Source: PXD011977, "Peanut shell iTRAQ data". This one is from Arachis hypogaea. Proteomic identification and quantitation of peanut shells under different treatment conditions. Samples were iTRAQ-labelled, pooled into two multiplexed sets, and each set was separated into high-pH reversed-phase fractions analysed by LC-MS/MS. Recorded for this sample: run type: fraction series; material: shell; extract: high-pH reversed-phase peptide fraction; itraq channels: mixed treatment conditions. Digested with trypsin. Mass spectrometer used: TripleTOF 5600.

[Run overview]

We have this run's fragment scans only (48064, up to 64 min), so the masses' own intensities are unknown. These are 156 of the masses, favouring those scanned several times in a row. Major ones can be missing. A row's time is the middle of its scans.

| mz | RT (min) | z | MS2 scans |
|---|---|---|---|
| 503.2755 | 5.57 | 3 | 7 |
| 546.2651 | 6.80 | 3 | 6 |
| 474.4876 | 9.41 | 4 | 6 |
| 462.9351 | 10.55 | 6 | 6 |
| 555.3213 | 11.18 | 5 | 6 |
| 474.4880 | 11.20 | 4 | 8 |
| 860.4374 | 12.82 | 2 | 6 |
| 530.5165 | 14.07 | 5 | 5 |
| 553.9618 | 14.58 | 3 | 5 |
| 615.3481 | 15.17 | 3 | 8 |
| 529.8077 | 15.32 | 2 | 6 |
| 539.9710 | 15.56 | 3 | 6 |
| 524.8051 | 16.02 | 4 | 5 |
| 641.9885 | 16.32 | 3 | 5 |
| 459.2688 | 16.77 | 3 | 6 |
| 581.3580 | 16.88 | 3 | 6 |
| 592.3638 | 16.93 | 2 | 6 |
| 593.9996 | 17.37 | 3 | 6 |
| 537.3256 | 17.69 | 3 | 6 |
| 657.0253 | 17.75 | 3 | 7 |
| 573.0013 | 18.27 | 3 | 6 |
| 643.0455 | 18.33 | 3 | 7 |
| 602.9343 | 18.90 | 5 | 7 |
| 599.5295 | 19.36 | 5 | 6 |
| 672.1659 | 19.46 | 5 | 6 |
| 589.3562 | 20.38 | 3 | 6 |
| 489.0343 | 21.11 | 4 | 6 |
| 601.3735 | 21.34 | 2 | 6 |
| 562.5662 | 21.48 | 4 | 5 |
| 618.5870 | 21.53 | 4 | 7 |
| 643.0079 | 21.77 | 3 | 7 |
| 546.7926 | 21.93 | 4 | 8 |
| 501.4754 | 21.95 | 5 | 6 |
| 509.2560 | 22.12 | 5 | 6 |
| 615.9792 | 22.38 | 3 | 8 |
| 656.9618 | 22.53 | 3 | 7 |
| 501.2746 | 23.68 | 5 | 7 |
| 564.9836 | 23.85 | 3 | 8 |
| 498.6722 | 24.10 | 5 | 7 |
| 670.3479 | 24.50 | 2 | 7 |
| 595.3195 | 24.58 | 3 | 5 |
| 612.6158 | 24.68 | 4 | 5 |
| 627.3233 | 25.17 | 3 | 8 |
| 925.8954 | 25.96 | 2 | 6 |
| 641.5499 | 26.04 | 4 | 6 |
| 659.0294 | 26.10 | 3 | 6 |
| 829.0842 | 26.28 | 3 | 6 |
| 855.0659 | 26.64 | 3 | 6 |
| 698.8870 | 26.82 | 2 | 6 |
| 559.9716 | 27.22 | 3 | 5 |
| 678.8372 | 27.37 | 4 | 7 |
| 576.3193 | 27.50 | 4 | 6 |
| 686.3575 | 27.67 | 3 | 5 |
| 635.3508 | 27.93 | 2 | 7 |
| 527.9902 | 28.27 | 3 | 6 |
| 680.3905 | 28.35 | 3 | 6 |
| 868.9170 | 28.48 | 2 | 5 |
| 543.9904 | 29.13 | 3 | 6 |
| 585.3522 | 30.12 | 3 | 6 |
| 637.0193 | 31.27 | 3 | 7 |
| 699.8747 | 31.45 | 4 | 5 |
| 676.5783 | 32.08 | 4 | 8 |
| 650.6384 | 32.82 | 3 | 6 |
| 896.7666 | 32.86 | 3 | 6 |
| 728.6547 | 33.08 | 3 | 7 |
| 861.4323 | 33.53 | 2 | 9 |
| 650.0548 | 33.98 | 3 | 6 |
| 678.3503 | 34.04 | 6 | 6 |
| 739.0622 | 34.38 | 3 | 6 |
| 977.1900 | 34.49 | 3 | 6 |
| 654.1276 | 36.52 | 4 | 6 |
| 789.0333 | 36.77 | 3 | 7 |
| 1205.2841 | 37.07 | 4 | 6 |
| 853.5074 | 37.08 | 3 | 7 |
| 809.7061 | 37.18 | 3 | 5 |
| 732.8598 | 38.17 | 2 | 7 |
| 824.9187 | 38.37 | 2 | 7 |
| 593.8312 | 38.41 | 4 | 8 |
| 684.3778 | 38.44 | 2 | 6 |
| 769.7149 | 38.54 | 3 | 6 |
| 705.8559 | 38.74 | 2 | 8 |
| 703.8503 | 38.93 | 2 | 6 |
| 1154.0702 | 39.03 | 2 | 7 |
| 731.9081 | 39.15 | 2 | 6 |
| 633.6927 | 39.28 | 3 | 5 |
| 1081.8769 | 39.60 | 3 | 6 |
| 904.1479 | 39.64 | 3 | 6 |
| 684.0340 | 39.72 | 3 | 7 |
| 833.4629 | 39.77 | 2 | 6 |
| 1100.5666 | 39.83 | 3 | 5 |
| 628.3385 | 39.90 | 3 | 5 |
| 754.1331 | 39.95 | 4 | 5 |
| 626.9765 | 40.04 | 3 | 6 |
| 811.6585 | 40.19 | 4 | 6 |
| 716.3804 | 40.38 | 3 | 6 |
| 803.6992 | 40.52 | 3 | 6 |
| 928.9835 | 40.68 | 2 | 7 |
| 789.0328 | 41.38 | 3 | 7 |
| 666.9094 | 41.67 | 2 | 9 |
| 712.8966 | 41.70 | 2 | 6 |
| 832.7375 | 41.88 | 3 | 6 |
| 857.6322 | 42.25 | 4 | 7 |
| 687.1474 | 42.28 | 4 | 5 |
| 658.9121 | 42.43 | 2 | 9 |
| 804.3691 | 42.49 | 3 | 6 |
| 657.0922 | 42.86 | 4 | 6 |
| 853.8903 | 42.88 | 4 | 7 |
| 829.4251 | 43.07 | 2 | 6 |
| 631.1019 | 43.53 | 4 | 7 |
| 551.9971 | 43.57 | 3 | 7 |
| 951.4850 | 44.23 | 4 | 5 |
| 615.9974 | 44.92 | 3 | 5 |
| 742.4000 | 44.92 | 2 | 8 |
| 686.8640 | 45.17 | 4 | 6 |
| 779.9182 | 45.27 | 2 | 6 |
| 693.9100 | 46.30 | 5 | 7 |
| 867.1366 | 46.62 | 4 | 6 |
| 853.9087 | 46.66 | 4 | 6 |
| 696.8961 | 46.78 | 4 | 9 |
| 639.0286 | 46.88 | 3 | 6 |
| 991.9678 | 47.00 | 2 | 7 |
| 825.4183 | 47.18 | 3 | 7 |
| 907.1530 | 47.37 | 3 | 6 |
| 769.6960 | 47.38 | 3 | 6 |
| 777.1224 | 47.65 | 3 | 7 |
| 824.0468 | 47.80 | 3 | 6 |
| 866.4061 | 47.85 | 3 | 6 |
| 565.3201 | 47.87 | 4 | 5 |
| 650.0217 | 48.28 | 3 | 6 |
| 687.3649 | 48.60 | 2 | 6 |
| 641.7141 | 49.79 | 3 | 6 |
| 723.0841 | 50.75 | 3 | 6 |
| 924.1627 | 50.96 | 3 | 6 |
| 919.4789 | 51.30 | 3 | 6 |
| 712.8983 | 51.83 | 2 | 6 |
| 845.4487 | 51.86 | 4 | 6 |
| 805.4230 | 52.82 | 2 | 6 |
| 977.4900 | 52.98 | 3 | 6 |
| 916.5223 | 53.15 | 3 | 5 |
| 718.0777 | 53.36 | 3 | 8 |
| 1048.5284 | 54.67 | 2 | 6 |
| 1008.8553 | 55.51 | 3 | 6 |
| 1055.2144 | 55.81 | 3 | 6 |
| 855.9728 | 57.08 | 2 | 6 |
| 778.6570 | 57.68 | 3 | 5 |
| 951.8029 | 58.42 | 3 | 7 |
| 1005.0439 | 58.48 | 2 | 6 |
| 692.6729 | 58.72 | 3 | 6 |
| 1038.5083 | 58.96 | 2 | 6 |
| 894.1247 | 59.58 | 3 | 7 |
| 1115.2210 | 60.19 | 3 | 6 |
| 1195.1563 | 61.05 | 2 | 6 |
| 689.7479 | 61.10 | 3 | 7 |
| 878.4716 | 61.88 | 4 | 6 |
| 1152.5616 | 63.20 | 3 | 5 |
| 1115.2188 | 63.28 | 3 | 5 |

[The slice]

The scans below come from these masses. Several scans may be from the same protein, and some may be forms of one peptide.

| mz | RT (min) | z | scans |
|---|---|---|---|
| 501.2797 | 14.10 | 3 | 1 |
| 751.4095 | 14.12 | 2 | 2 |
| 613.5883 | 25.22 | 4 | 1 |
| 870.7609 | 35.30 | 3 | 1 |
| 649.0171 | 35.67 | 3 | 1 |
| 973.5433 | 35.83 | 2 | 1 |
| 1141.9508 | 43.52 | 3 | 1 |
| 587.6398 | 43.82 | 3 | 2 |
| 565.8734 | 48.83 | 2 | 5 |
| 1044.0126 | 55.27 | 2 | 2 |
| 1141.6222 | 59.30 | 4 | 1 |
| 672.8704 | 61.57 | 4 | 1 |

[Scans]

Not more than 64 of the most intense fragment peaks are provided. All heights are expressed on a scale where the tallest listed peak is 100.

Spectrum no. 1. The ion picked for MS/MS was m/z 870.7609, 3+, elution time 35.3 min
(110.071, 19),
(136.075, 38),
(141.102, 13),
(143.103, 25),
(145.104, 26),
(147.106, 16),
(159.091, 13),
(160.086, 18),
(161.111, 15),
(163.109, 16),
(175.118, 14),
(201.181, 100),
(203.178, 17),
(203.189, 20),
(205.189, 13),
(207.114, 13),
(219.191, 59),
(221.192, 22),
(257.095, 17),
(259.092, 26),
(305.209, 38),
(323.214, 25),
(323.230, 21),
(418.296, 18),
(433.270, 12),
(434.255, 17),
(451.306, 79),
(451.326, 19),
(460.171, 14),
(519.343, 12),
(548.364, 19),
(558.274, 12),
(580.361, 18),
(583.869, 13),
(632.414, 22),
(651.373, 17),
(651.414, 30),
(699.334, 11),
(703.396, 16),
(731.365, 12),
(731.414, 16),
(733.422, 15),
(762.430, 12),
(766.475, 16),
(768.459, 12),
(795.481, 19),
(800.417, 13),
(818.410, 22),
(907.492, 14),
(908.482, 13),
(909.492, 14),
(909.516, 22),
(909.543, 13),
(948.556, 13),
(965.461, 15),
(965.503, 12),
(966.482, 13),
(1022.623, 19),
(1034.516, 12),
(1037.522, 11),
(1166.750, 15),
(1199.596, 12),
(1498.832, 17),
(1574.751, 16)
What each peak is: nothing assigned
Candidates, best first: unidentified

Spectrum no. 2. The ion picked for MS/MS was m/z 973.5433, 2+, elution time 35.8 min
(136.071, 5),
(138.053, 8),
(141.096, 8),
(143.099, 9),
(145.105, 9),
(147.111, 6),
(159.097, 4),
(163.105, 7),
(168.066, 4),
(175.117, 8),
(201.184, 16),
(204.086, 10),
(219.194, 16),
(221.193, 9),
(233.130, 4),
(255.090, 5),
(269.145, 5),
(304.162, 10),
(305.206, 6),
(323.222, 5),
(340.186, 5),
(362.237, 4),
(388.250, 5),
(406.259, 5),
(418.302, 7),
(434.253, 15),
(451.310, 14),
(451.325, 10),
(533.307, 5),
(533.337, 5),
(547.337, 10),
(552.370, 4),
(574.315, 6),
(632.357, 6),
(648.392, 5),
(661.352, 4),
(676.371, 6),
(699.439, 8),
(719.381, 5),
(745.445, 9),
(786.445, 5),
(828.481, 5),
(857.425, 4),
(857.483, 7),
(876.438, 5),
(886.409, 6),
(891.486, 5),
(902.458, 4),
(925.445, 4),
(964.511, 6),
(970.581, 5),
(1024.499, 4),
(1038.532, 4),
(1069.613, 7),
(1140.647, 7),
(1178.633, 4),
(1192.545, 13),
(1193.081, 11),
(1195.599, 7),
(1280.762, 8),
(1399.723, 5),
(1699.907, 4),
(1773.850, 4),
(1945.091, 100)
What each peak is:
175.12 y1
1069.61 y12
1140.65 y13
434.25 b1
547.34 b2
676.37 b3
406.26 a1
648.39 a3
964.51 precursor-17(2+)
Candidates, best first:
#1 (+304.21)-ELEEAVLAGGAAANAVR picked at isotope +1 - 0.65
Protein: DNA gyrase subunit B (Ahy_A06g026900, A0A445CM04), if the peptide is right

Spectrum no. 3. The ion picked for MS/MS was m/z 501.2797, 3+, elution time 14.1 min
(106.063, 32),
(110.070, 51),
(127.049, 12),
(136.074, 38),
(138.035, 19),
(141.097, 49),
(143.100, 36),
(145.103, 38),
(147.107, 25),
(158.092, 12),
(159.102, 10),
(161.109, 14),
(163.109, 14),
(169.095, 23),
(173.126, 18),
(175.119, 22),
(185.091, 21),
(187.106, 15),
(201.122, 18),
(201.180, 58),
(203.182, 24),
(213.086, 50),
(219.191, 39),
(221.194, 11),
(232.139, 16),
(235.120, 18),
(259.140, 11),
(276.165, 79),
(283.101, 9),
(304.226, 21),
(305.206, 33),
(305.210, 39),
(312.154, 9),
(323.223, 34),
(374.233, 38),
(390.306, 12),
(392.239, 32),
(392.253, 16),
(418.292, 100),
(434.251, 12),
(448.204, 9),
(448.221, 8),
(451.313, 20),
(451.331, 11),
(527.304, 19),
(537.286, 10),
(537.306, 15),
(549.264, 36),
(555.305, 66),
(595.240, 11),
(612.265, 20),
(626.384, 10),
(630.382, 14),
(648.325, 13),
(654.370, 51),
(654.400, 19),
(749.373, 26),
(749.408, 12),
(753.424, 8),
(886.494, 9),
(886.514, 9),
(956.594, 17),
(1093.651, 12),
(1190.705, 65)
What each peak is:
175.12 y1
276.17 y2
448.22 y4
549.26 y5
648.33 y6
749.37 y7
392.24 b1
555.31 b2
654.37 b3
158.09 y1-17
259.14 y2-17
537.31 b2-18
527.30 a2
626.38 a3
136.07 imm Y
305.21 tag ion
Candidates, best first:
#1 (+304.21)-SYVVTVTGDTR - 0.90
Protein: Subtilisin-like protease SBT1.6 (Ahy_B03g067950, A0A445A862)

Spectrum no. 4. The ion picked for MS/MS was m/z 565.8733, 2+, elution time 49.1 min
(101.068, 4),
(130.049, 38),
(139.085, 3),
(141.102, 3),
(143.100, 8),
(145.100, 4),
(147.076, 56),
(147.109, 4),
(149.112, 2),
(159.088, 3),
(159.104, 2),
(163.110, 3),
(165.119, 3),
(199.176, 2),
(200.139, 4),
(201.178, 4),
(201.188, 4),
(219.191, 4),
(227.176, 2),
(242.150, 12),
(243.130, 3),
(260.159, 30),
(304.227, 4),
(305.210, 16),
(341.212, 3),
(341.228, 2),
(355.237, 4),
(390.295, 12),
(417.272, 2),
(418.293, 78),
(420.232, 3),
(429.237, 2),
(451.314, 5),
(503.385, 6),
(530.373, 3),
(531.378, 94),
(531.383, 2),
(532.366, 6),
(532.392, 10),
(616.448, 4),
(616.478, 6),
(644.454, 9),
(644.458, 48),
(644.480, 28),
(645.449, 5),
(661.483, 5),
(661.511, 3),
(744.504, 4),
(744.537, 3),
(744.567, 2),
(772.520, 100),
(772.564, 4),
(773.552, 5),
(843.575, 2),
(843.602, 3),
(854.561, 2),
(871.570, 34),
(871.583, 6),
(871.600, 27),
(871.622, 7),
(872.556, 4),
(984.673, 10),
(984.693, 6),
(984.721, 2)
What each peak is:
147.08 y1
260.16 y2
418.29 b1
531.38 b2
644.46 b3
772.52 b4
871.60 b5
984.67 b6
130.05 y1-17
242.15 y2-18
243.13 y2-17
854.56 b5-17
390.30 a1
503.39 a2
616.48 a3
227.18 int(LI)
305.21 tag ion
Candidates, best first:
#1 (+304.21)-ILIQVLQ - 0.98
Protein: Uncharacterized protein (Ahy_B10g106080, A0A444X9S3)

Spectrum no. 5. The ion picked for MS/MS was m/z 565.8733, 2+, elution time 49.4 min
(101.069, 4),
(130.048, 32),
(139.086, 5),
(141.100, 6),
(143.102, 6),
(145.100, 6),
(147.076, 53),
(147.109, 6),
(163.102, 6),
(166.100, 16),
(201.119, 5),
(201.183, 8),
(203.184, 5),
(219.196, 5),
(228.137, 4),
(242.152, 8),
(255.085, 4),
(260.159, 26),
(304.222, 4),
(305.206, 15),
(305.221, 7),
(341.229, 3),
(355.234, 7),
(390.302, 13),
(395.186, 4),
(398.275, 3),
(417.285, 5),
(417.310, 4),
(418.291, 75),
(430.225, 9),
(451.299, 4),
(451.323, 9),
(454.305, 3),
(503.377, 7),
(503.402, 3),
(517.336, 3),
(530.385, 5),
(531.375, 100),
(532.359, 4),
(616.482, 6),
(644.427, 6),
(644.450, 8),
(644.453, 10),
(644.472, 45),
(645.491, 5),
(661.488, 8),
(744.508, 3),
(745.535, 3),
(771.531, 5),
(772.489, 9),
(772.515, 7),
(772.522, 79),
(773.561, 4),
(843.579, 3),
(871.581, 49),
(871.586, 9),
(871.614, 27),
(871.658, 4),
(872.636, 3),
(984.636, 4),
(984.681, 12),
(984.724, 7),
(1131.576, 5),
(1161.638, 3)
The same precursor as scan 4 and at about the same time. Recurring here: scan 4's b1, b2, b3, b4, b5, b6, y1 and y2.
What each peak is:
147.08 y1
260.16 y2
418.29 b1
531.38 b2
644.47 b3
772.52 b4
871.59 b5
984.68 b6
130.05 y1-17
390.30 a1
503.38 a2
616.48 a3
355.23 int(LIQ)
101.07 imm Q
Candidates, best first:
#1 (+304.21)-ILIQVLQ - 0.90
Protein: Uncharacterized protein (Ahy_B10g106080, A0A444X9S3)

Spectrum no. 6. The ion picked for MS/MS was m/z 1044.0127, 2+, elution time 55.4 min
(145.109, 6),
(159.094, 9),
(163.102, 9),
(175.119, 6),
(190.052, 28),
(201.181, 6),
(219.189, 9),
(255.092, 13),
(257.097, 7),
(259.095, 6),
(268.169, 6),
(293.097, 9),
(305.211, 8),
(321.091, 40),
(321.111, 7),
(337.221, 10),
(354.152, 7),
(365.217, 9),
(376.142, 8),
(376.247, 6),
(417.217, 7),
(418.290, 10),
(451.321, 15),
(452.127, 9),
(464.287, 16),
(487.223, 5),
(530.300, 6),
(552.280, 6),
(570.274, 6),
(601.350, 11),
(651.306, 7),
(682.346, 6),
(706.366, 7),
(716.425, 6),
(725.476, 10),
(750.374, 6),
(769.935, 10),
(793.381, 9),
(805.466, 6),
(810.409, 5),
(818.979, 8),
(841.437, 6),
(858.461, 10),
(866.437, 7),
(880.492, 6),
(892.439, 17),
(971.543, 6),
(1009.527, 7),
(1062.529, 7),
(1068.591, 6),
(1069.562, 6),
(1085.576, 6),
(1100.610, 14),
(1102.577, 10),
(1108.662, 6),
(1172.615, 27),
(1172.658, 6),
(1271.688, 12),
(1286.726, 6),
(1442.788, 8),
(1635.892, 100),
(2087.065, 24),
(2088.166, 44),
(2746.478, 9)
What each peak is:
175.12 y1
417.22 y3
530.30 y4
601.35 y5
971.54 y8
1085.58 y9
1172.62 y10
1271.69 y11
1635.89 y15
190.05 b1
321.09 b2
452.13 b3
257.10 b2-64
293.10 a2
464.29 int(PPGLV)
Candidates, best first:
#1 (+42.01)-M(+15.99)MMPPGLVSNLQEALQNR - 0.90
#2 (+42.01)-MM(+15.99)MPPGLVSNLQEALQNR - 0.10
Localization is not certain.
Protein: Survival protein SurE-like phosphatase/nucleotidase domain-containing protein (Ahy_B08g094366, A0A444Y8Y9)

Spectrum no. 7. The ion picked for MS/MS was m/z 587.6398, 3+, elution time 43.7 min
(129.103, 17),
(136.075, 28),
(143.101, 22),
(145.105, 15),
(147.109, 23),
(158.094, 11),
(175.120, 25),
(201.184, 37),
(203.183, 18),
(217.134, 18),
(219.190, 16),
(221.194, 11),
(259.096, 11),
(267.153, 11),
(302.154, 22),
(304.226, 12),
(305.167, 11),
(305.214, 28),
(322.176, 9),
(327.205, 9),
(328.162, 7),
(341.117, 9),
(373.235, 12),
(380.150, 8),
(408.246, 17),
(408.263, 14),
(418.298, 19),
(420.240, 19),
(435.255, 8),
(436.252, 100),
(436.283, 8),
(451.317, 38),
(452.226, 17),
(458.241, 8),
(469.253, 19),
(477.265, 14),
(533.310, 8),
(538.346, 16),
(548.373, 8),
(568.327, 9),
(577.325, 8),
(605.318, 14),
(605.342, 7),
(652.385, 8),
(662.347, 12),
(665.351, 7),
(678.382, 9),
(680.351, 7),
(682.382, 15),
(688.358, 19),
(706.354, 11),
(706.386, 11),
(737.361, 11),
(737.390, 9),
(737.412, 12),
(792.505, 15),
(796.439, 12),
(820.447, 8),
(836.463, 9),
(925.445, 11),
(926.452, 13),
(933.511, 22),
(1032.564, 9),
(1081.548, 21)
What each peak is:
175.12 y1
469.25 y3
568.33 y4
925.45 y7
1081.55 y9
436.25 b1
533.31 b2
737.39 b4
836.46 b5
158.09 y1-17
305.17 y2-17
452.23 y3-17
665.35 y5-17
408.26 a1
652.39 a3
328.16 int(NNV)
305.21 tag ion
926.45 y7 iso1
Candidates, best first:
#1 (+304.21)-MPFGVENNVFFR - 0.99
Protein: Sulfotransferase domain-containing protein (Ahy_B01g051477, A0A445ALX6)

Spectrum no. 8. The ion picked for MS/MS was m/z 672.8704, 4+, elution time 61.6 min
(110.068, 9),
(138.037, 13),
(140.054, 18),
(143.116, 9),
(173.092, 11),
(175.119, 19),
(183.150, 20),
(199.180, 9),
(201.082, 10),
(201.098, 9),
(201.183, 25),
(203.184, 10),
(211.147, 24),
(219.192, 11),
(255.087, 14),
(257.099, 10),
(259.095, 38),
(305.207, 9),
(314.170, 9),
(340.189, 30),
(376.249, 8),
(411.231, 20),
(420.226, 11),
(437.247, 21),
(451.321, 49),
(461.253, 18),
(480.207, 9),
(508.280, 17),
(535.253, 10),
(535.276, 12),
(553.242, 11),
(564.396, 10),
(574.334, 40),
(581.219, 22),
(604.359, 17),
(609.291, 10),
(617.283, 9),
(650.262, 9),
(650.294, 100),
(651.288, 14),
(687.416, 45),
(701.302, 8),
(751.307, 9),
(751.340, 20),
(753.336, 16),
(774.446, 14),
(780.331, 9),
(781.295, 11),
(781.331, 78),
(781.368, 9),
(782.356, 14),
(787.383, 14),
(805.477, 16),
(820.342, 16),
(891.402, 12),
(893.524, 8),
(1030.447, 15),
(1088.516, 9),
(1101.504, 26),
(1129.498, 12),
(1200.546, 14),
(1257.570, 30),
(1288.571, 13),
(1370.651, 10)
What each peak is:
451.32 y1
564.40 y2
893.52 y5
535.28 b2
650.29 b3
781.33 b4
1088.52 b7
753.34 a4
314.17 int(IEA)
340.19 int(PIE)
508.28 int(PPIEA)
Candidates, best first:
#1 (+304.21)-DDDMPPIEAILAPLEAELK(+304.21) - 0.90
Protein: a variant or close relative of DNA gyrase subunit B (Ahy_A06g026900, A0A445CM04)

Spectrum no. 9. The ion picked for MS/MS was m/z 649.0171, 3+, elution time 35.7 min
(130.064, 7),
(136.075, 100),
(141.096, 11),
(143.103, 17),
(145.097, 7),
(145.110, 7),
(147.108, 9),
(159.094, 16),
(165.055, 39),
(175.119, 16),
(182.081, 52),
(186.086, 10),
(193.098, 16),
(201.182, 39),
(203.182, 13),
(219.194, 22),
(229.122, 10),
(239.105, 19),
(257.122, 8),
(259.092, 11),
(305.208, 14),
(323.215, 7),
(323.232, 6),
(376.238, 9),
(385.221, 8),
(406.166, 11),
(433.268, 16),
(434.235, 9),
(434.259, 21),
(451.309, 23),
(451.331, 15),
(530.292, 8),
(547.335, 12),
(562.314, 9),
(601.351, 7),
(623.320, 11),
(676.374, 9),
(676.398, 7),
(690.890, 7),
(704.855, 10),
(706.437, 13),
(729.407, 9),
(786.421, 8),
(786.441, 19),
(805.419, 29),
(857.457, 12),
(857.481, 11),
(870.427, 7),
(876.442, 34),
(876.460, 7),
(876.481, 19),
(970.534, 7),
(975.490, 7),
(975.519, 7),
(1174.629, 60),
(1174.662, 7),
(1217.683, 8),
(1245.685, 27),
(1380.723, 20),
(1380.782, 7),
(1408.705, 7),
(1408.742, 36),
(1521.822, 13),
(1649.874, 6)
What each peak is:
175.12 y1
601.35 y6
729.41 y8
786.42 y9
857.46 y10
970.53 y11
434.26 b1
547.34 b2
676.37 b3
805.42 b4
876.46 b5
975.52 b6
562.31 y13-17(2+)
1380.72 y15-18
Candidates, best first:
#1 (+304.21)-ELEEAVLAGGAAANAVR - 0.90
Protein: DNA gyrase subunit B (Ahy_A06g026900, A0A445CM04)

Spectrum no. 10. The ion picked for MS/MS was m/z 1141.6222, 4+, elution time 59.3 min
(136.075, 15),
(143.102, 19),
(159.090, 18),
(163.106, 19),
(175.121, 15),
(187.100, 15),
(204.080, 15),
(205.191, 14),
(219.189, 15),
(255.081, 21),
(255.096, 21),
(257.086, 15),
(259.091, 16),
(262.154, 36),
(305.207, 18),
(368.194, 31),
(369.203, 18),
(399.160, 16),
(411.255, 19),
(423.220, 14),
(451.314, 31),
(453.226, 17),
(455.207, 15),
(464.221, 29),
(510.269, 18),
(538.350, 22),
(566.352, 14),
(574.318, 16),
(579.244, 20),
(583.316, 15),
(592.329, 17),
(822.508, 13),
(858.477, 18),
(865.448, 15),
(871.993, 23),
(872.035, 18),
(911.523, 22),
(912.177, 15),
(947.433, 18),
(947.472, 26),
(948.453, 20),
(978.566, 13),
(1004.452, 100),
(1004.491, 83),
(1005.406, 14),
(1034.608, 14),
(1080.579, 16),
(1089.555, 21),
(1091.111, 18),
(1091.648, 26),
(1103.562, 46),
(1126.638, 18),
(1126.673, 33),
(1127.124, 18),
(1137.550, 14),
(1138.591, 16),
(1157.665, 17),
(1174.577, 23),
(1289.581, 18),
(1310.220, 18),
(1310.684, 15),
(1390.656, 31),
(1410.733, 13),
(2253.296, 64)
What each peak is:
175.12 y1
262.15 y2
464.22 y4
579.24 y5
947.43 y9
1004.49 y10
1103.56 y11
1174.58 y12
1390.66 y14
574.32 b3
858.48 b6
872.04 b11(2+)
1034.61 b14(2+)
1126.67 b16(2+)
368.19 int(PGVN)
159.09 imm W
Candidates, best first:
#1 (+304.21)-GPN(+0.98)GLNPEILK(+304.21)PDLIAPGVNILAAWTDAVGPTGLDSDSR - 0.85
Protein: Subtilisin-like protease SBT1.6 (Ahy_B03g067950, A0A445A862)

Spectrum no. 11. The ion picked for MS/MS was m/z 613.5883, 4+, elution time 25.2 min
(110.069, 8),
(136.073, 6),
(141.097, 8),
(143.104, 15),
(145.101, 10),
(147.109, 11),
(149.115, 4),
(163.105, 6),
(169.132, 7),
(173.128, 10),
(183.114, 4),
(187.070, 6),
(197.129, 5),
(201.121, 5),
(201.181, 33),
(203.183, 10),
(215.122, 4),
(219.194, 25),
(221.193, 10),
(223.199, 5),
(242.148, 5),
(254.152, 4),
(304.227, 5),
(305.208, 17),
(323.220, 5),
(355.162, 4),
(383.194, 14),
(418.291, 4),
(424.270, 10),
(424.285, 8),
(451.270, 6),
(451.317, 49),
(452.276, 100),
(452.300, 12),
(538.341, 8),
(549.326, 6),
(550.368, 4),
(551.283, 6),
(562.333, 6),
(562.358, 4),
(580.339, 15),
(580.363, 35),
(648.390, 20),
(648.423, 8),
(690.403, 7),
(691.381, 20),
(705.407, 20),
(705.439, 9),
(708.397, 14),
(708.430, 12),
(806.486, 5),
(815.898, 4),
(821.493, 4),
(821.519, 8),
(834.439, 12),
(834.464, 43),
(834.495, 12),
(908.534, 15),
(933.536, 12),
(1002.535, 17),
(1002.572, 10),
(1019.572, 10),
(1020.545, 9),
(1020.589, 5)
What each peak is:
451.32 y1
538.34 y2
705.41 b4
815.90 b13(2+)
110.07 imm H
Candidates, best first:
#1 (+304.21)-ATIDPADVHSGDFLAVSK(+304.21) - 0.60
Protein: Uncharacterized protein (Ahy_A03g011017, A0A445DPB6), if the peptide is right

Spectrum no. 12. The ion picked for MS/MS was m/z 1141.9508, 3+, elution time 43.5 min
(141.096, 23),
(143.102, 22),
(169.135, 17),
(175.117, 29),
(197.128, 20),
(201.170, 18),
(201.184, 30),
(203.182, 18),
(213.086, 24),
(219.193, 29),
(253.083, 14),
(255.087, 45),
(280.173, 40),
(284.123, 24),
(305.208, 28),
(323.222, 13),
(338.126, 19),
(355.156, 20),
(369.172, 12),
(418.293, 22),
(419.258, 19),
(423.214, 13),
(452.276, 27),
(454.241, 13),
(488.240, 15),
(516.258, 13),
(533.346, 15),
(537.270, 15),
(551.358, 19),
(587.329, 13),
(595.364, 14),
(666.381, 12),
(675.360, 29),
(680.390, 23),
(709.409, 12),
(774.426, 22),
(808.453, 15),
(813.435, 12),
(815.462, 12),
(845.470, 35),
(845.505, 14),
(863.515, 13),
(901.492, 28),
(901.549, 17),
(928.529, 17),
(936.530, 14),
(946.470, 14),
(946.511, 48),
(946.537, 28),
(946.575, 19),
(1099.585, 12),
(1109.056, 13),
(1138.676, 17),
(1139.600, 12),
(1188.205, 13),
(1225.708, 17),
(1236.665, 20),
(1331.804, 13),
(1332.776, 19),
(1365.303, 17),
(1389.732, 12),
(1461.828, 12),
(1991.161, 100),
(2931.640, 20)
What each peak is:
175.12 y1
813.44 y16(2+)
419.26 b1
808.45 y7-18
Candidates, best first:
#1 (+304.21)-NAIAVAAATAAAADAAVAAAN(+0.98)AAMAVVRLTSHGR - 0.30
#2 (+304.21)-FPILGNMAREVLAIPVSTVASESAFSTRR - 0.10
#3 (+304.21)-N(+0.98)AIAVAAATAAAADAAVAAANAAMAVVRLTSHGR - 0.05
Protein: DUF4005 domain-containing protein (Ahy_B08g094423, A0A444Y8W2), if the peptide is right

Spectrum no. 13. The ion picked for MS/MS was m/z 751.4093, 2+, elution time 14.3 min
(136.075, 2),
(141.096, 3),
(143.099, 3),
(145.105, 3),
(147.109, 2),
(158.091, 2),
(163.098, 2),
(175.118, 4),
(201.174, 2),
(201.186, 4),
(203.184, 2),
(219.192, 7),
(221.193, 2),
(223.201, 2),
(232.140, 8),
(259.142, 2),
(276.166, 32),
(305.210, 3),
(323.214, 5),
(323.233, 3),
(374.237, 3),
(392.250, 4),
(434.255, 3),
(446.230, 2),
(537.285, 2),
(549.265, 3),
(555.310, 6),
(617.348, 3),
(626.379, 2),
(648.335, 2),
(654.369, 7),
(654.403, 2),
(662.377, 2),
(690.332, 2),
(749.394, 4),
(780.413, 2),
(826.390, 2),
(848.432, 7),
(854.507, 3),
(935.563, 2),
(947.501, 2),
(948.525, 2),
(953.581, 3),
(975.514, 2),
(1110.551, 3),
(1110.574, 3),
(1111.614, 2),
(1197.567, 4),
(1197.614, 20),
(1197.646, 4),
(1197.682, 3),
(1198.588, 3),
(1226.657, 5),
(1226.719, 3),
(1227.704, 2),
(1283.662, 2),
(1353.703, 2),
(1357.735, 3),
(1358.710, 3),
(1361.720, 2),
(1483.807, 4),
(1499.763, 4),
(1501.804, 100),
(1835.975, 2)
Same neutral mass as scan 3, at another charge and at about the same time. Recurring here: scan 3's b2, b3, y1, y2, y5 and y6.
What each peak is:
175.12 y1
276.17 y2
549.27 y5
648.34 y6
848.43 y8
947.50 y9
1110.57 y10
392.25 b1
555.31 b2
654.37 b3
854.51 b5
1111.61 b8
1226.66 b9
158.09 y1-17
259.14 y2-17
935.56 b6-18
626.38 a3
136.08 imm Y
305.21 tag ion
Candidates, best first:
#1 (+304.21)-SYVVTVTGDTR - 0.99
Protein: Subtilisin-like protease SBT1.6 (Ahy_B03g067950, A0A445A862)

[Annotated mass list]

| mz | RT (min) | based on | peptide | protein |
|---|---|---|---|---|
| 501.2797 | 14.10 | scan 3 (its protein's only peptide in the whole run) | (+304.21)-SYVVTVTGDTR | Subtilisin-like protease SBT1.6 (A0A445A862) (rests on one peptide) |
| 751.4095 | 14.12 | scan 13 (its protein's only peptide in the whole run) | (+304.21)-SYVVTVTGDTR | Subtilisin-like protease SBT1.6 (A0A445A862) (rests on one peptide) |
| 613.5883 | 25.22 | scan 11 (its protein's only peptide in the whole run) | (+304.21)-ATIDPADVHSGDFLAVSK(+304.21) (uncertain) | Uncharacterized protein (A0A445DPB6), if the peptide is right (rests on one peptide) |
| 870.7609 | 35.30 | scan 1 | unlabelled | - |
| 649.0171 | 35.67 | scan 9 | (+304.21)-ELEEAVLAGGAAANAVR | DNA gyrase subunit B (A0A445CM04) |
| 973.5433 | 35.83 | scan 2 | (+304.21)-ELEEAVLAGGAAANAVR picked at isotope +1 (uncertain) | DNA gyrase subunit B (A0A445CM04), if the peptide is right |
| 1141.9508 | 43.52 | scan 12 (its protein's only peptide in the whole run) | (+304.21)-NAIAVAAATAAAADAAVAAAN(+0.98)AAMAVVRLTSHGR (only a guess) | DUF4005 domain-containing protein (A0A444Y8W2), if the peptide is right (rests on one peptide) |
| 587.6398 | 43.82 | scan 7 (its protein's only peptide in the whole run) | (+304.21)-MPFGVENNVFFR | Sulfotransferase domain-containing protein (A0A445ALX6) (rests on one peptide) |
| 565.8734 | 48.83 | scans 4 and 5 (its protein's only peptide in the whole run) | (+304.21)-ILIQVLQ | Uncharacterized protein (A0A444X9S3) (rests on one peptide) |
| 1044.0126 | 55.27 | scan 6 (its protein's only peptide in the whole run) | (+42.01)-M(+15.99)MMPPGLVSNLQEALQNR (site uncertain) | Survival protein SurE-like phosphatase/nucleotidase domain-containing protein (A0A444Y8Y9) (rests on one peptide) |
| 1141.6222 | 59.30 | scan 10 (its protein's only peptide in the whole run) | (+304.21)-GPN(+0.98)GLNPEILK(+304.21)PDLIAPGVNILAAWTDAVGPTGLDSDSR | Subtilisin-like protease SBT1.6 (A0A445A862) (rests on one peptide) |
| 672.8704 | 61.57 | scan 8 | (+304.21)-DDDMPPIEAILAPLEAELK(+304.21) | a variant or close relative of DNA gyrase subunit B (A0A445CM04) |

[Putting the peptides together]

- Scans 3, 10 and 13: 2 peptides of Subtilisin-like protease SBT1.6 (Ahy_B03g067950, A0A445A862). These scans cover residues 505-543 and 734-744 of its 779 residues.
- Scans 8 and 9: 2 peptides of DNA gyrase subunit B (Ahy_A06g026900, A0A445CM04) or of its close relatives. Scan 2 may belong here too.